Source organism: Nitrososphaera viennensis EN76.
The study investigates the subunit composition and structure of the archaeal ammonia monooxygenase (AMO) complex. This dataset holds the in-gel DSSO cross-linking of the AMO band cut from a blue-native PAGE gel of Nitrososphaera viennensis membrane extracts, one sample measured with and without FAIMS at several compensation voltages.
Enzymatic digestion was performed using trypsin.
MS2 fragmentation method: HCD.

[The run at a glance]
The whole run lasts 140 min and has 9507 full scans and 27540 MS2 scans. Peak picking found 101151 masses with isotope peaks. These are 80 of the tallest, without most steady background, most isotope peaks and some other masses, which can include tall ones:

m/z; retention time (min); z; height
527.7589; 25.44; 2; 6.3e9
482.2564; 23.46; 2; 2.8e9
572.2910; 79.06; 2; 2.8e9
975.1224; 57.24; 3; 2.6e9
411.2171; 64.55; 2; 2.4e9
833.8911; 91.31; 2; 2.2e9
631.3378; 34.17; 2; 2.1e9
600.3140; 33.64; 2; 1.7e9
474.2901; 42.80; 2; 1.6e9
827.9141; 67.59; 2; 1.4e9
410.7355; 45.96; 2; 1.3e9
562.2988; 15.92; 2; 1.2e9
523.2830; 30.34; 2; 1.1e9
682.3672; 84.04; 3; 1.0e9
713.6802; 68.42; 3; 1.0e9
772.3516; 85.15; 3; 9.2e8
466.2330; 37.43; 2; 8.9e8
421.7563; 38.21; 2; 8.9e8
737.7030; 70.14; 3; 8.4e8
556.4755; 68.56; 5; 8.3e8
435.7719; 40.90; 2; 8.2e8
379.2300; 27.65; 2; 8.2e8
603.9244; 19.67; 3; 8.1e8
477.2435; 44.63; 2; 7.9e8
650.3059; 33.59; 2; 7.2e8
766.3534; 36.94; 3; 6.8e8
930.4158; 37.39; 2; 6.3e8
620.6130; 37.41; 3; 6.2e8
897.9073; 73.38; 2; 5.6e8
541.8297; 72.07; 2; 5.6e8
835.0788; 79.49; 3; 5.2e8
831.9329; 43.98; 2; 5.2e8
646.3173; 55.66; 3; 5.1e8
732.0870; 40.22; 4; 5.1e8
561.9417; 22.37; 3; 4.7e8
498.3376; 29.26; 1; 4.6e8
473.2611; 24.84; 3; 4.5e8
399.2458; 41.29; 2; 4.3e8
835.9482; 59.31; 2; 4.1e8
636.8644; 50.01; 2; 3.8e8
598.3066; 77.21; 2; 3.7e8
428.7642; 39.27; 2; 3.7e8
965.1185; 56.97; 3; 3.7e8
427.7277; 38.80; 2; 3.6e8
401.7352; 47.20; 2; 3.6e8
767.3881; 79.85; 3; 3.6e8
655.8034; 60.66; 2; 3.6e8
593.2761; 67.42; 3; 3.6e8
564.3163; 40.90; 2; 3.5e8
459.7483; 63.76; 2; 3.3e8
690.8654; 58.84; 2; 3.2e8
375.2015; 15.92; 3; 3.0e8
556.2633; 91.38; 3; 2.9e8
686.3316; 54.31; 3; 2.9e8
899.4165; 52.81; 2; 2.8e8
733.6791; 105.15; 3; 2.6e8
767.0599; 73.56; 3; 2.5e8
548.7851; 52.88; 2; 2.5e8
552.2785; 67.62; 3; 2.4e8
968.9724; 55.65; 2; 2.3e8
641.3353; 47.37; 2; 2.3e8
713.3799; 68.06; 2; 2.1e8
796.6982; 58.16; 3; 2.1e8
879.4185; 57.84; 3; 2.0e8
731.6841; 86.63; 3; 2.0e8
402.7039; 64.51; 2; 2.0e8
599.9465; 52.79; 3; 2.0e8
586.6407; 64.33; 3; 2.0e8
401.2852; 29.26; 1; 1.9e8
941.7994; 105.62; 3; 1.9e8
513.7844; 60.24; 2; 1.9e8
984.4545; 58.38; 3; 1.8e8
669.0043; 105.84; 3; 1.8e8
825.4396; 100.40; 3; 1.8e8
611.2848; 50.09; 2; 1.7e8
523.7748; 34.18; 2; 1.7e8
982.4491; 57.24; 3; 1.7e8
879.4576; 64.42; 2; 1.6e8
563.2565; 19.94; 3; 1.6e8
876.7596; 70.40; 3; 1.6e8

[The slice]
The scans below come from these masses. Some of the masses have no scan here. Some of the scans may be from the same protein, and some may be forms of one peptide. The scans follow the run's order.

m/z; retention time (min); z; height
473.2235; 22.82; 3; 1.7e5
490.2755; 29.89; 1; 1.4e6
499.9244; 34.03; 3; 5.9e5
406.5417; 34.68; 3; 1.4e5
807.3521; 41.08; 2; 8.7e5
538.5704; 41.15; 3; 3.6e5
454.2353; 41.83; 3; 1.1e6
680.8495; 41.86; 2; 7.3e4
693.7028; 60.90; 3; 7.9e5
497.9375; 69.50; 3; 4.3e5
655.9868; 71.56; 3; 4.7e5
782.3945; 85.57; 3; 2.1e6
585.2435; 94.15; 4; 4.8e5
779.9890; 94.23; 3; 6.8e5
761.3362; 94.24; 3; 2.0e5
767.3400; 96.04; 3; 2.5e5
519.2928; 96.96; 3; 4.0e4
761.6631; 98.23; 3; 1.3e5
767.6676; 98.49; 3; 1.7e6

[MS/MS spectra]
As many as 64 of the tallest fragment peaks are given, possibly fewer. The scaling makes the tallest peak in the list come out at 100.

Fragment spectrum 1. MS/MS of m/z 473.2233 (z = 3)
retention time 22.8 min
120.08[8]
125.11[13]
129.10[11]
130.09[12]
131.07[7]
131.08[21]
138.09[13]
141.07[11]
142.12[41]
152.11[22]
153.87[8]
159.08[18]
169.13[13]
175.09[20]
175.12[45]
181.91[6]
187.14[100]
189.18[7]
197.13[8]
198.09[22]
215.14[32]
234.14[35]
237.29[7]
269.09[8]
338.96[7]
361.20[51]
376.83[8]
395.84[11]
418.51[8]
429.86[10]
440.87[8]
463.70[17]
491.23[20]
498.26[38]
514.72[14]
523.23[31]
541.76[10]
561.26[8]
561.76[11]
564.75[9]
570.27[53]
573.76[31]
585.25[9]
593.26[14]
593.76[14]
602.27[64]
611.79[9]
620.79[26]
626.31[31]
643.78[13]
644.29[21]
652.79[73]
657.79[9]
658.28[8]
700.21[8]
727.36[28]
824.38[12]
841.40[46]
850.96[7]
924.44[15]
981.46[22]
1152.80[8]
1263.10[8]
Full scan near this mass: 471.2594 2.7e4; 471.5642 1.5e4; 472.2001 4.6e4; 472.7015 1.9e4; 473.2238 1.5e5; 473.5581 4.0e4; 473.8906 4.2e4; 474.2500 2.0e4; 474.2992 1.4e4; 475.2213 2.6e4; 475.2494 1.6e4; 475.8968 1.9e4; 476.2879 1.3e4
Peaks accounted for:
175.12 y1 +R
361.20 y2 +W
498.26 y3 +H
626.31 y4 +Q
727.36 y5 +T
841.40 y6 +N
523.23 y8^2 +GM(+15.99)
573.76 y9^2 +T
602.27 y10^2 +G
652.79 y11^2 +T
215.14 b2 +LT
824.38 y6-17
924.44 y7-64
981.46 y8-64
491.23 y8-64^2
514.72 y8-17^2
541.76 y9-64^2
564.75 y9-18^2
570.27 y10-64^2
593.26 y10-18^2
620.79 y11-64^2
643.78 y11-18^2
197.13 b2-18
187.14 a2
131.08 int(TG-28)
141.07 int(TG-18)
159.08 int(TG)
593.76 y10-18^2 isotope
Call: LTGTGM(+15.99)NTQHWR
ID confidence: near certain
From: Nitroreductase-like protein (NVIE_006360, A0A060HMN9)

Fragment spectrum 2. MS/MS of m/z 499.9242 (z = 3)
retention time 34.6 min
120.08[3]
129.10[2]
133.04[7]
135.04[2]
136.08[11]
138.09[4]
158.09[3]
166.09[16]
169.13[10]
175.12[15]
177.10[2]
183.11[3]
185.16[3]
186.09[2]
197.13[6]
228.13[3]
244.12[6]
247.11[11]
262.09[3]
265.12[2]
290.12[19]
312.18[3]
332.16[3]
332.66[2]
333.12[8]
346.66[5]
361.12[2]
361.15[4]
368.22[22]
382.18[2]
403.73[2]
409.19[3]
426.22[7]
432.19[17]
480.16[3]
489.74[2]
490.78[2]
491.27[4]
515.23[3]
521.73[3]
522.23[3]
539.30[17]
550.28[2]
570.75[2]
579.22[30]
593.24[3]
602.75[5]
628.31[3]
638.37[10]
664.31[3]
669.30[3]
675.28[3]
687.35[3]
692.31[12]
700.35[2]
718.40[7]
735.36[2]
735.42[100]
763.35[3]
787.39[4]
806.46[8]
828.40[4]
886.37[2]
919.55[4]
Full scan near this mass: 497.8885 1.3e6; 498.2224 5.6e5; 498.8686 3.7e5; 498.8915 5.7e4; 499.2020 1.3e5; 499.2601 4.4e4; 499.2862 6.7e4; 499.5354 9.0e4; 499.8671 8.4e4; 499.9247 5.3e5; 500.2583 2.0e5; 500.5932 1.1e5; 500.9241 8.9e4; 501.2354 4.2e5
Peaks accounted for:
175.12 y1 +R
312.18 y2 +H
426.22 y3 +N
539.30 y4 +I
638.37 y5 +V
735.42 y6 +P
368.22 y6^2
806.46 y7 +A
403.73 y7^2
919.55 y8 +L
247.11 b2 +VM(+15.99)
361.15 b3 +N
432.19 b4 +A
579.22 b5 +M(+15.99)
692.31 b6 +L
763.35 b7 +A
158.09 y1-17
409.19 y3-17
718.40 y6-17
183.11 b2-64
515.23 b5-64
628.31 b6-64
675.28 b6-17
664.31 a6
735.36 a7
169.13 int(PV-28)
186.09 int(NA)
197.13 int(PV)
228.13 int(IN)
262.09 int(M(+15.99)N)
332.16 int(AM(+15.99)L)
333.12 int(M(+15.99)NA)
480.16 int(M(+15.99)NAM(+15.99))
Call: VM(+15.99)NAM(+15.99)LAPVINHR
ID confidence: near certain
From: Uncharacterized aminotransferase OR putativesoluble hydrogenase, small subunit (NVIE_011960, A0A060HFQ8)

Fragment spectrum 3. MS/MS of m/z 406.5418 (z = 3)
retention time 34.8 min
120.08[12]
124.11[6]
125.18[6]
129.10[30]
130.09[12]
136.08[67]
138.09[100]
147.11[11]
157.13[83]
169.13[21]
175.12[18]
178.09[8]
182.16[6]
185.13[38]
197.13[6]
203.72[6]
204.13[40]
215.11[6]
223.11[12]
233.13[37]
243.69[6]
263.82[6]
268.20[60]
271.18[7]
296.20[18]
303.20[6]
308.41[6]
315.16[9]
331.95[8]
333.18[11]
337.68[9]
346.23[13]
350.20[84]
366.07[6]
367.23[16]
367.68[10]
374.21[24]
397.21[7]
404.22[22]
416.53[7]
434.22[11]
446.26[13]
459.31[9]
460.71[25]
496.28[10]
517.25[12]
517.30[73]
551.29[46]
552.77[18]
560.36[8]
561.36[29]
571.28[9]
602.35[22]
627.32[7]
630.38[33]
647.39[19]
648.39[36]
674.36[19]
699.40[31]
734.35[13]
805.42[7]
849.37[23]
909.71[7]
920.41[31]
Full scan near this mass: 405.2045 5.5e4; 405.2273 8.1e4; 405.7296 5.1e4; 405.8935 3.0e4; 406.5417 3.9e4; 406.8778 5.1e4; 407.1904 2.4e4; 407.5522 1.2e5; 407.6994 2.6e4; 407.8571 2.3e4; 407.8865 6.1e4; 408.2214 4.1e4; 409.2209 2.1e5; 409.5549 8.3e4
Peaks accounted for:
147.11 y1 +K
434.22 y4 +ASE
571.28 y5 +H
734.35 y6 +Y
367.68 y6^2
849.37 y7 +D
920.41 y8 +A
460.71 y8^2
517.25 y9^2 +L
552.77 y10^2 +A
185.13 b2 +LA
129.10 y1-18
130.09 y1-17
157.13 a2
136.08 immonium Y
Call: LALADYHASEK
ID confidence: near certain
From: Putative PilT domain protein/Type II secretion system protein E (NVIE_007780, A0A060HP73)

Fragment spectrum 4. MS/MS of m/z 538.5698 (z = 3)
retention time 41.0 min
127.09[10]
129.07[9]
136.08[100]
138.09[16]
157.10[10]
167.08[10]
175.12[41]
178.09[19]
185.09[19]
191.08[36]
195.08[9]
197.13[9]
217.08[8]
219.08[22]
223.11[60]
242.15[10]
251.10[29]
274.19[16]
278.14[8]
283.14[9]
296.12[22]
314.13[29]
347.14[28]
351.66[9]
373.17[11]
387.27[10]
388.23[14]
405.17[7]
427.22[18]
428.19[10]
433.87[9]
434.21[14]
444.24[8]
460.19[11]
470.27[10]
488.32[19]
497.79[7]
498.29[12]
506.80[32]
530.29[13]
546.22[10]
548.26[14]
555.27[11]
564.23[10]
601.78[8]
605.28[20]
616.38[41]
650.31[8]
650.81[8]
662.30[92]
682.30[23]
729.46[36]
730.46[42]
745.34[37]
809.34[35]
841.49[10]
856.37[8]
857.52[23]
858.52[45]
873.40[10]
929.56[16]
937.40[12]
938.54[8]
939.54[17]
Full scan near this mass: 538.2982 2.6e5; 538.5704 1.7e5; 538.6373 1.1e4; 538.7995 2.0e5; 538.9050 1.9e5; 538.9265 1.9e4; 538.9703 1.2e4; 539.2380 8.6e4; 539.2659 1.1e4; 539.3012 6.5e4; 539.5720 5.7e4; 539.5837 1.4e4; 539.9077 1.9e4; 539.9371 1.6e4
Peaks accounted for:
175.12 y1 +R
274.19 y2 +V
388.23 y3 +N
548.26 y4 +C(+57.02)
605.28 y5 +G
662.30 y6 +G
809.34 y7 +M(+15.99)
405.17 y7^2
937.40 y8 +Q
682.30 y12^2
251.10 b2 +YS
564.23 b5 +PSE
745.34 y7-64
373.17 y7-64^2
873.40 y8-64
650.31 y12-64^2
546.22 b5-18
223.11 a2
296.12 int(PSE-18)
314.13 int(PSE)
427.22 int(PSEL)
555.27 int(PSELQ)
136.08 immonium Y
650.81 y12-64^2 isotope
Call: YSPSELQM(+15.99)GGC(+57.02)NVR
ID confidence: near certain
From: Putative secreted metalloprotease (NVIE_007800, A0A060HEA4)

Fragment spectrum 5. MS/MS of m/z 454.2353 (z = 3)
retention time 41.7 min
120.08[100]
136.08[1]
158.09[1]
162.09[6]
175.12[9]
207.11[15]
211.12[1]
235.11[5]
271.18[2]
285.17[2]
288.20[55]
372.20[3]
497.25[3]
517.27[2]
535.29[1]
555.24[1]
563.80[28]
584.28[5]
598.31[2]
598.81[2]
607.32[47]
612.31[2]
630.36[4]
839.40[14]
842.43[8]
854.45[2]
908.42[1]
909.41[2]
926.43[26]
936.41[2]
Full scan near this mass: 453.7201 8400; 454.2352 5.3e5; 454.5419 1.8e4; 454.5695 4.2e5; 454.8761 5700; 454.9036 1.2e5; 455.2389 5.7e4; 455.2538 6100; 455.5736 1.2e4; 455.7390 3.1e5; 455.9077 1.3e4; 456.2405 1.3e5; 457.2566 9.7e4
Peaks accounted for:
175.12 y1 +R
288.20 y2 +I
517.27 y4 +ND
630.36 y5 +I
842.43 y7 +PD
535.29 y9^2 +AR
563.80 y10^2 +G
607.32 y11^2 +S
235.11 b2 +FS
158.09 y1-17
271.18 y2-17
598.81 y11-17^2
598.31 b6-18
207.11 a2
285.17 int(GAR)
372.20 int(SGAR)
555.24 int(PDIND)
120.08 immonium F
Call: FSGARPDINDIR
ID confidence: near certain
From: Putative PilT domain protein/Type II secretion system protein E (NVIE_007780, A0A060HP73)

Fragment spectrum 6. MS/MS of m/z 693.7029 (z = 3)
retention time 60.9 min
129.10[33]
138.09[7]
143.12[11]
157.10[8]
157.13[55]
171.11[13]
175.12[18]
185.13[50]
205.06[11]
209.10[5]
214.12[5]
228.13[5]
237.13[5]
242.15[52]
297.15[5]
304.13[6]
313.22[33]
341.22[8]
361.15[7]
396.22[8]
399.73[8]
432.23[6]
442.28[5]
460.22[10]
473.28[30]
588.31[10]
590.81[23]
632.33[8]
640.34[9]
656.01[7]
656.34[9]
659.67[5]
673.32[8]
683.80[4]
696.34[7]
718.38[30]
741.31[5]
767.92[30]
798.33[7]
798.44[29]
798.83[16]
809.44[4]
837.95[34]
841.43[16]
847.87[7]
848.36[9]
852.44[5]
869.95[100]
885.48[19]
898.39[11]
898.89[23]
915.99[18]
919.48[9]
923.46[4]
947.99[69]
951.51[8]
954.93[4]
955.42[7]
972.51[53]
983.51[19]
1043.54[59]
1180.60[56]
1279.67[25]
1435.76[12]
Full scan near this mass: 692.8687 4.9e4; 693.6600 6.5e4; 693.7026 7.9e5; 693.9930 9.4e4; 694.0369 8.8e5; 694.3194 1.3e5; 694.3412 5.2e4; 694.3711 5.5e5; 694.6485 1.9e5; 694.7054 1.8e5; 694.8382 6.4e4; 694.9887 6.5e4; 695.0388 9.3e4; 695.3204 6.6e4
Peaks accounted for:
175.12 y1 +R
473.28 y4 +AVQ
588.31 y5 +D
798.44 y7 +PL
399.73 y7^2
885.48 y8 +S
972.51 y9 +S
1043.54 y10 +A
1180.60 y11 +H
590.81 y11^2
1279.67 y12 +V
640.34 y12^2
1435.76 y14 +GV
718.38 y14^2
767.92 y15^2 +V
841.43 y16^2 +M(+15.99)
869.95 y17^2 +G
919.48 y18^2 +V
947.99 y19^2 +G
983.51 y20^2 +A
656.01 y20^3
185.13 b2 +LA
242.15 b3 +G
341.22 b4 +V
809.44 y16-64^2
837.95 y17-64^2
915.99 y19-64^2
951.51 y20-64^2
157.13 a2
313.22 a4
129.10 int(GV-28)
143.12 int(AV-28)
157.10 int(GV)
171.11 int(AV)
205.06 int(GM(+15.99))
209.10 int(HA)
214.12 int(GVG)
228.13 int(VQ)
237.13 int(VH)
304.13 int(VGM(+15.99))
361.15 int(GVGM(+15.99))
656.34 y20^3 isotope
Call: LAGVGM(+15.99)VGVVHASSPLDAVQR
ID confidence: near certain
From: Putative PilT domain protein/Type II secretion system protein E (NVIE_007780, A0A060HP73)

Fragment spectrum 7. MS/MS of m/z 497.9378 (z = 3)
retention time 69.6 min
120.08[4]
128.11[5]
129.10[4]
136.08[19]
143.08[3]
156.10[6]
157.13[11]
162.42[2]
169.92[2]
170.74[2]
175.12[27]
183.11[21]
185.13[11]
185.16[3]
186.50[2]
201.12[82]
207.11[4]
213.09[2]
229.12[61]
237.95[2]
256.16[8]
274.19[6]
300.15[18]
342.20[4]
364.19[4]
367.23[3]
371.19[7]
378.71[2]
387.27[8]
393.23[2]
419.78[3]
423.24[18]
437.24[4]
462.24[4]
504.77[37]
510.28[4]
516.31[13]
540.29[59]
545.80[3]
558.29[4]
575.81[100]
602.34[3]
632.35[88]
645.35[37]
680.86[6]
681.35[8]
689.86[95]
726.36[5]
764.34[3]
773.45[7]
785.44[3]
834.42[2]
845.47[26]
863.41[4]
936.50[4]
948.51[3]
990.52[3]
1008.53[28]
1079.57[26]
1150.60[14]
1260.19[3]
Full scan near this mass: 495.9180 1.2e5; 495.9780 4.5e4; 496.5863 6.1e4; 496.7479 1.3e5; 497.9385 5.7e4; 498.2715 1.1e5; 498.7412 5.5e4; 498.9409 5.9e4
Peaks accounted for: none made
Call: unidentified

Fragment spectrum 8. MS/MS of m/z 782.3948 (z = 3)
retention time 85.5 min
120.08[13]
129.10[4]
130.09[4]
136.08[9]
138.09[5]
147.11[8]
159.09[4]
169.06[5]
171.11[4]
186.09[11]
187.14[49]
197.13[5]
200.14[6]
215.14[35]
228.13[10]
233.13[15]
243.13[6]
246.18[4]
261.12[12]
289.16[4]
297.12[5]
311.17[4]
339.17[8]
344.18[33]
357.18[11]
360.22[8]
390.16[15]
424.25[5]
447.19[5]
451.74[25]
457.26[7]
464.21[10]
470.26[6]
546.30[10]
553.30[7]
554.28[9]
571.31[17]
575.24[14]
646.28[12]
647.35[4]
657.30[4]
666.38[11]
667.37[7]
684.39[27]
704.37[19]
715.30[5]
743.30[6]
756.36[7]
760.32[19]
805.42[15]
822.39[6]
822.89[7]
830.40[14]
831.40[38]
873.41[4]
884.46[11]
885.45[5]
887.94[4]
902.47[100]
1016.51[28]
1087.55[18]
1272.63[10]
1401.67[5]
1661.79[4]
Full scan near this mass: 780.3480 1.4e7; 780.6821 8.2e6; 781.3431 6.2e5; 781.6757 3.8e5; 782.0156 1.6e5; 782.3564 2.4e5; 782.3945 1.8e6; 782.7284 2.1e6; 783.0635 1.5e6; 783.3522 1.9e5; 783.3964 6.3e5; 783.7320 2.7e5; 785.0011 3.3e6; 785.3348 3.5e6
Peaks accounted for:
147.11 y1 +K
246.18 y2 +V
360.22 y3 +N
546.30 y4 +W
647.35 y5 +T
704.37 y6 +G
805.42 y7 +T
902.47 y8 +P
451.74 y8^2
1016.51 y9 +N
1087.55 y10 +A
1272.63 y12 +GQ
1401.67 y13 +E
1661.79 y15 +PY
831.40 y15^2
887.94 y16^2 +L
215.14 b2 +TL
344.18 b3 +E
457.26 b4 +I
571.31 b5 +N
684.39 b6 +L
129.10 y1-18
130.09 y1-17
884.46 y8-18
885.45 y8-17
822.39 y15-18^2
822.89 y15-17^2
197.13 b2-18
553.30 b5-18
554.28 b5-17
666.38 b6-18
667.37 b6-17
187.14 a2
186.09 int(GQ)
200.14 int(IN-28)
228.13 int(IN)
233.13 int(PY-28)
243.13 int(LE)
261.12 int(PY)
339.17 int(EIN-18)
357.18 int(EIN)
390.16 int(PYE)
447.19 int(PYEG)
470.26 int(LEIN)
575.24 int(PYEGQ)
646.28 int(PYEGQA)
657.30 int(PTGTWN)
136.08 immonium Y
159.09 immonium W
Call: TLEINLPYEGQANPTGTWNVK
ID confidence: near certain
From: PEFG-CTERM sorting domain-containing protein (NVIE_022810, A0A060HTW6)

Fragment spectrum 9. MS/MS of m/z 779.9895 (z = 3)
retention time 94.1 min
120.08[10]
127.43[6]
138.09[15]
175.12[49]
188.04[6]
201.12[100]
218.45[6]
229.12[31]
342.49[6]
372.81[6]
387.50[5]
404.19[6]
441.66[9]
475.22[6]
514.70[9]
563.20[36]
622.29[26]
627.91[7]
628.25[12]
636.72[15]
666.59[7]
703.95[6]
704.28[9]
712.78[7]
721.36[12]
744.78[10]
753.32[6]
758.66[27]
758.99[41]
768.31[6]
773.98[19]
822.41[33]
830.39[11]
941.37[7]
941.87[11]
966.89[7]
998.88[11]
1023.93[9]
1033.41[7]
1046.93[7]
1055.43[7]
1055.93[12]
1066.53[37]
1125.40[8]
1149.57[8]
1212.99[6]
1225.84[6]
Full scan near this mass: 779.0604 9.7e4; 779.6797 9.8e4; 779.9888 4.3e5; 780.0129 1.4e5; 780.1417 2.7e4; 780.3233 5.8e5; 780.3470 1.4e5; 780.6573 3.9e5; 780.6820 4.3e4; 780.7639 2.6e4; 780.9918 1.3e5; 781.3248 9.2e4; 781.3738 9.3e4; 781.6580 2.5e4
Peaks accounted for:
175.12 y1 +R
404.19 y3 +ND
475.22 y4 +A
622.29 y5 +F
721.36 y6 +V
822.41 y7 +T
1066.53 y9 +PF
941.37 y17^2
998.88 y18^2 +D
1055.43 y19^2 +I
703.95 y19^3
229.12 b2 +DI
1125.40 b11
1149.57 y10-64
966.89 y18-64^2
201.12 a2
758.66 prec-64^3
773.98 prec-18^3
120.08 immonium F
704.28 y19^3 isotope
758.99 prec-64^3 isotope
941.87 y17^2 isotope
1055.93 y19^2 isotope
Call: DIIDSQGDAGDM(+15.99)PFTVFANDR plus a calcium ion in place of two protons (+37.947 Da), site not determined
ID confidence: very likely
From: PEFG-CTERM sorting domain-containing protein (NVIE_022810, A0A060HTW6)

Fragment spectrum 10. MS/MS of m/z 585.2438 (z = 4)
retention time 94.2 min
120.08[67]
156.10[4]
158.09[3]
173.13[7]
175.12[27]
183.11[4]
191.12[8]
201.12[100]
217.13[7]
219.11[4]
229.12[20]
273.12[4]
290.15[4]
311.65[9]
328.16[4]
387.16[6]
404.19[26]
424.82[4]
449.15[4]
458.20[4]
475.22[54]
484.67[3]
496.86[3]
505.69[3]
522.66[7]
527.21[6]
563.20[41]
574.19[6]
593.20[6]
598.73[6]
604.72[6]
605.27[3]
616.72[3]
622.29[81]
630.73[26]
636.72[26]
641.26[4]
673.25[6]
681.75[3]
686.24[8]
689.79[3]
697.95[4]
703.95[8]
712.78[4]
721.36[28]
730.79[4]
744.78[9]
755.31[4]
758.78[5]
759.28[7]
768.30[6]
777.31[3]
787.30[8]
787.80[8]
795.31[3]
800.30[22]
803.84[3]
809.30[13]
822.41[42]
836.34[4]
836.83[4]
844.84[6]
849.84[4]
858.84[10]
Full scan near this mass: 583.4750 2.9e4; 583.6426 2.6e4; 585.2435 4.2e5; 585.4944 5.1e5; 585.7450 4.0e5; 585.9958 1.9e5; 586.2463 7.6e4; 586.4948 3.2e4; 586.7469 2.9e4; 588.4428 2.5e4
Peaks accounted for:
175.12 y1 +R
290.15 y2 +D
404.19 y3 +N
475.22 y4 +A
622.29 y5 +F
311.65 y5^2
721.36 y6 +V
822.41 y7 +T
229.12 b2 +DI
158.09 y1-17
273.12 y2-17
387.16 y3-17
458.20 y4-17
605.27 y5-17
201.12 a2
191.12 int(FA-28)
219.11 int(FA)
120.08 immonium F
Call: DIIDSQGDAGDM(+15.99)PFTVFANDR, carrying a calcium ion in place of two protons (+37.947 Da) at an undetermined site
ID confidence: toss-up
From: PEFG-CTERM sorting domain-containing protein (NVIE_022810, A0A060HTW6), if the peptide is right

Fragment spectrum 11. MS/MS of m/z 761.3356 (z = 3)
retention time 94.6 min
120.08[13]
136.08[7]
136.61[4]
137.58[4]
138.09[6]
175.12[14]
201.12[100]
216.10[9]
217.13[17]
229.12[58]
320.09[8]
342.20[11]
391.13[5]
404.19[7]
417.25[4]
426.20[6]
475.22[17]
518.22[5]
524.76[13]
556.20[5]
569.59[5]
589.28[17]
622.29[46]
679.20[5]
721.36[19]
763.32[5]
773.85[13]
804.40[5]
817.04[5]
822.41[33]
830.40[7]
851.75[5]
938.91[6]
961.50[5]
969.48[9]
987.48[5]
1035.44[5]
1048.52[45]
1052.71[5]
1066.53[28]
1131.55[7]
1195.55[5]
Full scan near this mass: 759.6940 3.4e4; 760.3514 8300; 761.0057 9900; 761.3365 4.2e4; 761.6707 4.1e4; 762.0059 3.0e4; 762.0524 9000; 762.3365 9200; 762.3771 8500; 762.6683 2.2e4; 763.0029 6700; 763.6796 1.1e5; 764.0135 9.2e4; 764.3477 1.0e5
Peaks accounted for: none made
Call: none found

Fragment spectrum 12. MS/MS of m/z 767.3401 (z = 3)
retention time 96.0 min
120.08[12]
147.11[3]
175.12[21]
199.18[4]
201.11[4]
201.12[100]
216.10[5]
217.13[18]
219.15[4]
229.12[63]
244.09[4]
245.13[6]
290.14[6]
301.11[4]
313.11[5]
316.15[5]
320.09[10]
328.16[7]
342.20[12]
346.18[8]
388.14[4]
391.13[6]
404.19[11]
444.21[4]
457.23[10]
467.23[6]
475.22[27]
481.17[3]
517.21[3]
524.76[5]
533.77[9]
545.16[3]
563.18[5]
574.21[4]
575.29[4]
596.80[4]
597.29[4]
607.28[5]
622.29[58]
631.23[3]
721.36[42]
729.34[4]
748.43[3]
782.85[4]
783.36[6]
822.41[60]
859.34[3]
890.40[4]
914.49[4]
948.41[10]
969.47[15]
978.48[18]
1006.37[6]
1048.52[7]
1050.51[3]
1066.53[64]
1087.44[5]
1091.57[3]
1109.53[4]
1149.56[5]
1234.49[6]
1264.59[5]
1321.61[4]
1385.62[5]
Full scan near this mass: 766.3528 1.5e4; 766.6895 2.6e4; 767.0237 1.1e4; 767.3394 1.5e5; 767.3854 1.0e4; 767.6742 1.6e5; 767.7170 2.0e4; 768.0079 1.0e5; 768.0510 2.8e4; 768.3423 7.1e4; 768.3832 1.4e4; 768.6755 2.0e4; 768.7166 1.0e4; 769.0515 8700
Compared with scan 9, this peptide measures about 37.95 Da lighter. Shared peaks include scan 9's b2, y1, y3, y4, y5, y6, y7 and y9. Shifted by that mass: scan 9's b11 to 1087.44.
Peaks accounted for:
175.12 y1 +R
290.14 y2 +D
404.19 y3 +N
475.22 y4 +A
622.29 y5 +F
721.36 y6 +V
822.41 y7 +T
969.47 y8 +F
1066.53 y9 +P
533.77 y9^2
607.28 y10^2 +M(+15.99)
1385.62 y12 +GD
229.12 b2 +DI
342.20 b3 +I
457.23 b4 +D
729.34 b7 +SQG
1087.44 b11
1234.49 b12 +M(+15.99)
1048.52 y9-18
524.76 y9-18^2
1149.56 y10-64
575.29 y10-64^2
1264.59 y11-64
1321.61 y12-64
201.12 a2
216.10 int(SQ)
217.13 int(PF-28)
244.09 int(GDA)
245.13 int(PF)
301.11 int(QGD)
316.15 int(IDS)
320.09 int(GDM(+15.99))
328.16 int(PFT-18)
346.18 int(PFT)
388.14 int(DSQG)
391.13 int(AGDM(+15.99))
444.21 int(IDSQ)
120.08 immonium F
Call: DIIDSQGDAGDM(+15.99)PFTVFANDR
ID confidence: near certain
From: PEFG-CTERM sorting domain-containing protein (NVIE_022810, A0A060HTW6)

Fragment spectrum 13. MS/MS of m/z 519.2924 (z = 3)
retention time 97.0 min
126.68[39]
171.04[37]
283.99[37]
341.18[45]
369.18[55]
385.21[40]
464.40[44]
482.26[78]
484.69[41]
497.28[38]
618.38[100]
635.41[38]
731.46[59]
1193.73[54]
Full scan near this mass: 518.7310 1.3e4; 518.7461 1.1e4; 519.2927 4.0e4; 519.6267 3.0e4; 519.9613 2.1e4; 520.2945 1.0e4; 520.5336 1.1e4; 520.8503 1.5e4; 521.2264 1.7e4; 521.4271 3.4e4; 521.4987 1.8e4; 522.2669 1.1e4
Peaks accounted for:
618.38 y6
731.46 y7 +L
369.18 b4
482.26 b5 +I
341.18 a4
385.21 int(GDVI)
Call: PGDVISQQLASLLSK
ID confidence: very likely
From: Large ribosomal subunit protein uL10 (rpl10p, A0A060HH77)

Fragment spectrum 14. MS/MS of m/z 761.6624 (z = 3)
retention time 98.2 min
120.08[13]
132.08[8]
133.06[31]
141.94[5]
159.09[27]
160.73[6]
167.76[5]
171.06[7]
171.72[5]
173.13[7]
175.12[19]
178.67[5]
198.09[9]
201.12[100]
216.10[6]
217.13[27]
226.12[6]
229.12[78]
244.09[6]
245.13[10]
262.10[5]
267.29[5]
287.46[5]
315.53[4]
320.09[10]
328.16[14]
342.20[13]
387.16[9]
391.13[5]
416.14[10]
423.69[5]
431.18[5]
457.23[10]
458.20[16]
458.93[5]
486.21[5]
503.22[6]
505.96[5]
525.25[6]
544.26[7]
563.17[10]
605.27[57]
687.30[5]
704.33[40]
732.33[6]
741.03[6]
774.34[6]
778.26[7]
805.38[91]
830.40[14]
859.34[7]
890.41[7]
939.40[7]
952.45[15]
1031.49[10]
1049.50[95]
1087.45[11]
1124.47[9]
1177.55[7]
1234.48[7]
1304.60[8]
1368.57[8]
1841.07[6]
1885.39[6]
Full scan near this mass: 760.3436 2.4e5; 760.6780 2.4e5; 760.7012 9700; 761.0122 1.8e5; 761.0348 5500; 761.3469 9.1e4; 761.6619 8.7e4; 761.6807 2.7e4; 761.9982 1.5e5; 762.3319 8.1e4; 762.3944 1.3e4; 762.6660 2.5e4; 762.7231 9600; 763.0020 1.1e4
Compared with scan 12, the neutral mass is about 17.03 Da lighter. Shared peaks include scan 12's b2, b3, b4, b11, b12 and y1. Moved by the same mass: scan 12's y3 to 387.16, y4 to 458.20, y5 to 605.27, y6 to 704.33, y7 to 805.38.
Peaks accounted for:
175.12 y1 +R
387.16 y3 +N(-17.03)D
458.20 y4 +A
605.27 y5 +F
704.33 y6 +V
805.38 y7 +T
952.45 y8 +F
1049.50 y9 +P
525.25 y9^2
229.12 b2 +DI
342.20 b3 +I
457.23 b4 +D
544.26 b5 +S
1087.45 b11
1234.48 b12 +M(+15.99)
687.30 y6-17
1031.49 y9-18
201.12 a2
198.09 int(SQ-18)
216.10 int(SQ)
217.13 int(PF-28)
244.09 int(GDA)
245.13 int(PF)
320.09 int(GDM(+15.99))
391.13 int(AGDM(+15.99))
120.08 immonium F
Call: DIIDSQGDAGDM(+15.99)PFTVFAN(-17.03)DR
ID confidence: likely
From: PEFG-CTERM sorting domain-containing protein (NVIE_022810, A0A060HTW6), if the peptide is right

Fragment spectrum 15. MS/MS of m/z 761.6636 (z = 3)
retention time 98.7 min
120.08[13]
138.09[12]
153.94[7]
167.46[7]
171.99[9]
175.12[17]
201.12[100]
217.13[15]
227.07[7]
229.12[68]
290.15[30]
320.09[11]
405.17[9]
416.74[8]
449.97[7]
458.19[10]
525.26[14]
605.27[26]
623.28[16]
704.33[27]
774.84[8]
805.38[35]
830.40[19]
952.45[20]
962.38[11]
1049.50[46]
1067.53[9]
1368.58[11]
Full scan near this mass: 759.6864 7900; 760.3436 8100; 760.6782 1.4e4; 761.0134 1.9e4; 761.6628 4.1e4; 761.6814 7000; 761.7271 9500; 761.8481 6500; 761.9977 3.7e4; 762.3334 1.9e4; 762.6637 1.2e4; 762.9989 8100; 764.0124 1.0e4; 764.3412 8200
Against scan 12, this peptide measures about 17.03 Da lighter. Recurring here: scan 12's b2, y1 and y2. Moved by the same mass: scan 12's y4 to 458.19, y5 to 605.27, y6 to 704.33, y7 to 805.38, y8 to 952.45.
Peaks accounted for:
175.12 y1 +R
290.15 y2 +D
458.19 y4 +AN(-17.03)
605.27 y5 +F
704.33 y6 +V
805.38 y7 +T
952.45 y8 +F
1049.50 y9 +P
525.26 y9^2
1368.58 y12 +GDM(+15.99)
229.12 b2 +DI
962.38 y18-18^2
201.12 a2
320.09 int(GDM(+15.99))
120.08 immonium F
Call: DIIDSQGDAGDM(+15.99)PFTVFAN(-17.03)DR
ID confidence: likely
From: PEFG-CTERM sorting domain-containing protein (NVIE_022810, A0A060HTW6), if the peptide is right

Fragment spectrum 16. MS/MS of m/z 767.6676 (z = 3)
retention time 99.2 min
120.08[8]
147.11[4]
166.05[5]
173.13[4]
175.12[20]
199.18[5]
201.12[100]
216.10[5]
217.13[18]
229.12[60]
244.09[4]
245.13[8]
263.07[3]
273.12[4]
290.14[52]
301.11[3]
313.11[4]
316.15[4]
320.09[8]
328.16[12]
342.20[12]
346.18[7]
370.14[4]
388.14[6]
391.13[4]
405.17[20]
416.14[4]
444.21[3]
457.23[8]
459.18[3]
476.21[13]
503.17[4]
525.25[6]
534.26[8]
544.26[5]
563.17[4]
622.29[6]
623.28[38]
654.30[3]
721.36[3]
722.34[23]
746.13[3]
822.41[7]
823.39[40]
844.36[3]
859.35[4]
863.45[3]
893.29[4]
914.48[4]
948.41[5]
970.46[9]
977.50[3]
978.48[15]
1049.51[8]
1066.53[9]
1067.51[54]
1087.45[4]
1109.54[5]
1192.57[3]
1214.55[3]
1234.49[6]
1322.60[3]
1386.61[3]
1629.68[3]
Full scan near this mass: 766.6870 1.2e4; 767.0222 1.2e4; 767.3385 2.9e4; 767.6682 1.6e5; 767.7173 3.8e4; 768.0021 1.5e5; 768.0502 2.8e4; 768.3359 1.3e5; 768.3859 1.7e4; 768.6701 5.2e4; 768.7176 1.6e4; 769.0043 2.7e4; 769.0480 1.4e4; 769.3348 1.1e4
Against scan 12, the neutral mass is about 0.98 Da heavier. Recurring here: that scan's b2, b3, b4, b11, b12, y1 and y2. Moved by the same mass: scan 12's y3 to 405.17, y4 to 476.21, y5 to 623.28, y6 to 722.34, y7 to 823.39.
Peaks accounted for:
175.12 y1 +R
290.14 y2 +D
405.17 y3 +N(+0.98)
476.21 y4 +A
623.28 y5 +F
722.34 y6 +V
823.39 y7 +T
970.46 y8 +F
1067.51 y9 +P
534.26 y9^2
1214.55 y10 +M(+15.99)
1629.68 y15
229.12 b2 +DI
342.20 b3 +I
457.23 b4 +D
544.26 b5 +S
844.36 b8 +QGD
1087.45 b11 +AGD
1234.49 b12 +M(+15.99)
273.12 y2-17
388.14 y3-17
459.18 y4-17
1049.51 y9-18
525.25 y9-18^2
1322.60 y12-64
654.30 b6-18
201.12 a2
216.10 int(SQ)
217.13 int(PF-28)
244.09 int(GDA)
245.13 int(PF)
263.07 int(DM(+15.99))
301.11 int(QGD)
316.15 int(IDS)
320.09 int(GDM(+15.99))
328.16 int(PFT-18)
346.18 int(PFT)
391.13 int(AGDM(+15.99))
444.21 int(IDSQ)
120.08 immonium F
Call: DIIDSQGDAGDM(+15.99)PFTVFAN(+0.98)DR
ID confidence: near certain
From: PEFG-CTERM sorting domain-containing protein (NVIE_022810, A0A060HTW6)

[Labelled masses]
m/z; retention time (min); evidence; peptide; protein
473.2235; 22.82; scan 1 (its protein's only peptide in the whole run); LTGTGM(+15.99)NTQHWR; Nitroreductase-like protein (A0A060HMN9) (rests on one peptide)
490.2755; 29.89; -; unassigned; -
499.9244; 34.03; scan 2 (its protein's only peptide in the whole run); VM(+15.99)NAM(+15.99)LAPVINHR; Uncharacterized aminotransferase OR putativesoluble hydrogenase, small subunit (A0A060HFQ8) (rests on one peptide)
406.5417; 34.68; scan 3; LALADYHASEK; Putative PilT domain protein/Type II secretion system protein E (A0A060HP73)
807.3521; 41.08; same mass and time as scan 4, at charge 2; YSPSELQM(+15.99)GGC(+57.02)NVR; Putative secreted metalloprotease (A0A060HEA4)
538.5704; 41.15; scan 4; YSPSELQM(+15.99)GGC(+57.02)NVR; Putative secreted metalloprotease (A0A060HEA4)
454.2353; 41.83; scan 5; FSGARPDINDIR; Putative PilT domain protein/Type II secretion system protein E (A0A060HP73)
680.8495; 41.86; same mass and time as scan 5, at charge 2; FSGARPDINDIR; Putative PilT domain protein/Type II secretion system protein E (A0A060HP73)
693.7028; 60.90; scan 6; LAGVGM(+15.99)VGVVHASSPLDAVQR; Putative PilT domain protein/Type II secretion system protein E (A0A060HP73)
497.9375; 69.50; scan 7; unassigned; -
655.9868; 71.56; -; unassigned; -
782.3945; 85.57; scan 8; TLEINLPYEGQANPTGTWNVK; PEFG-CTERM sorting domain-containing protein (A0A060HTW6)
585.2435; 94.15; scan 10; DIIDSQGDAGDM(+15.99)PFTVFANDR with a calcium ion in place of two protons (+37.947 Da) (unlocalised) (only a guess); PEFG-CTERM sorting domain-containing protein (A0A060HTW6), if the peptide is right
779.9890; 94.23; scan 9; DIIDSQGDAGDM(+15.99)PFTVFANDR and a calcium ion in place of two protons (+37.947 Da), position not fixed by the fragments; PEFG-CTERM sorting domain-containing protein (A0A060HTW6)
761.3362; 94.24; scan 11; unassigned; -
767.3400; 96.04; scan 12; DIIDSQGDAGDM(+15.99)PFTVFANDR; PEFG-CTERM sorting domain-containing protein (A0A060HTW6)
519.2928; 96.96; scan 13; PGDVISQQLASLLSK; rpl10p
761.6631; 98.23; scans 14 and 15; DIIDSQGDAGDM(+15.99)PFTVFAN(-17.03)DR (uncertain); PEFG-CTERM sorting domain-containing protein (A0A060HTW6), if the peptide is right
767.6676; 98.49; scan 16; DIIDSQGDAGDM(+15.99)PFTVFAN(+0.98)DR; PEFG-CTERM sorting domain-containing protein (A0A060HTW6)

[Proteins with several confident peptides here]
- Scans 3, 5 and 6: 3 peptides of Putative PilT domain protein/Type II secretion system protein E (NVIE_007780, A0A060HP73). These scans cover residues 75-86, 242-252 and 351-371 of its 606 residues.
- Scans 8, 9, 12 and 16: 2 peptides of PEFG-CTERM sorting domain-containing protein (NVIE_022810, A0A060HTW6). These scans cover residues 184-204 and 219-239 of its 281 residues. Scans 10, 14 and 15 may belong here too.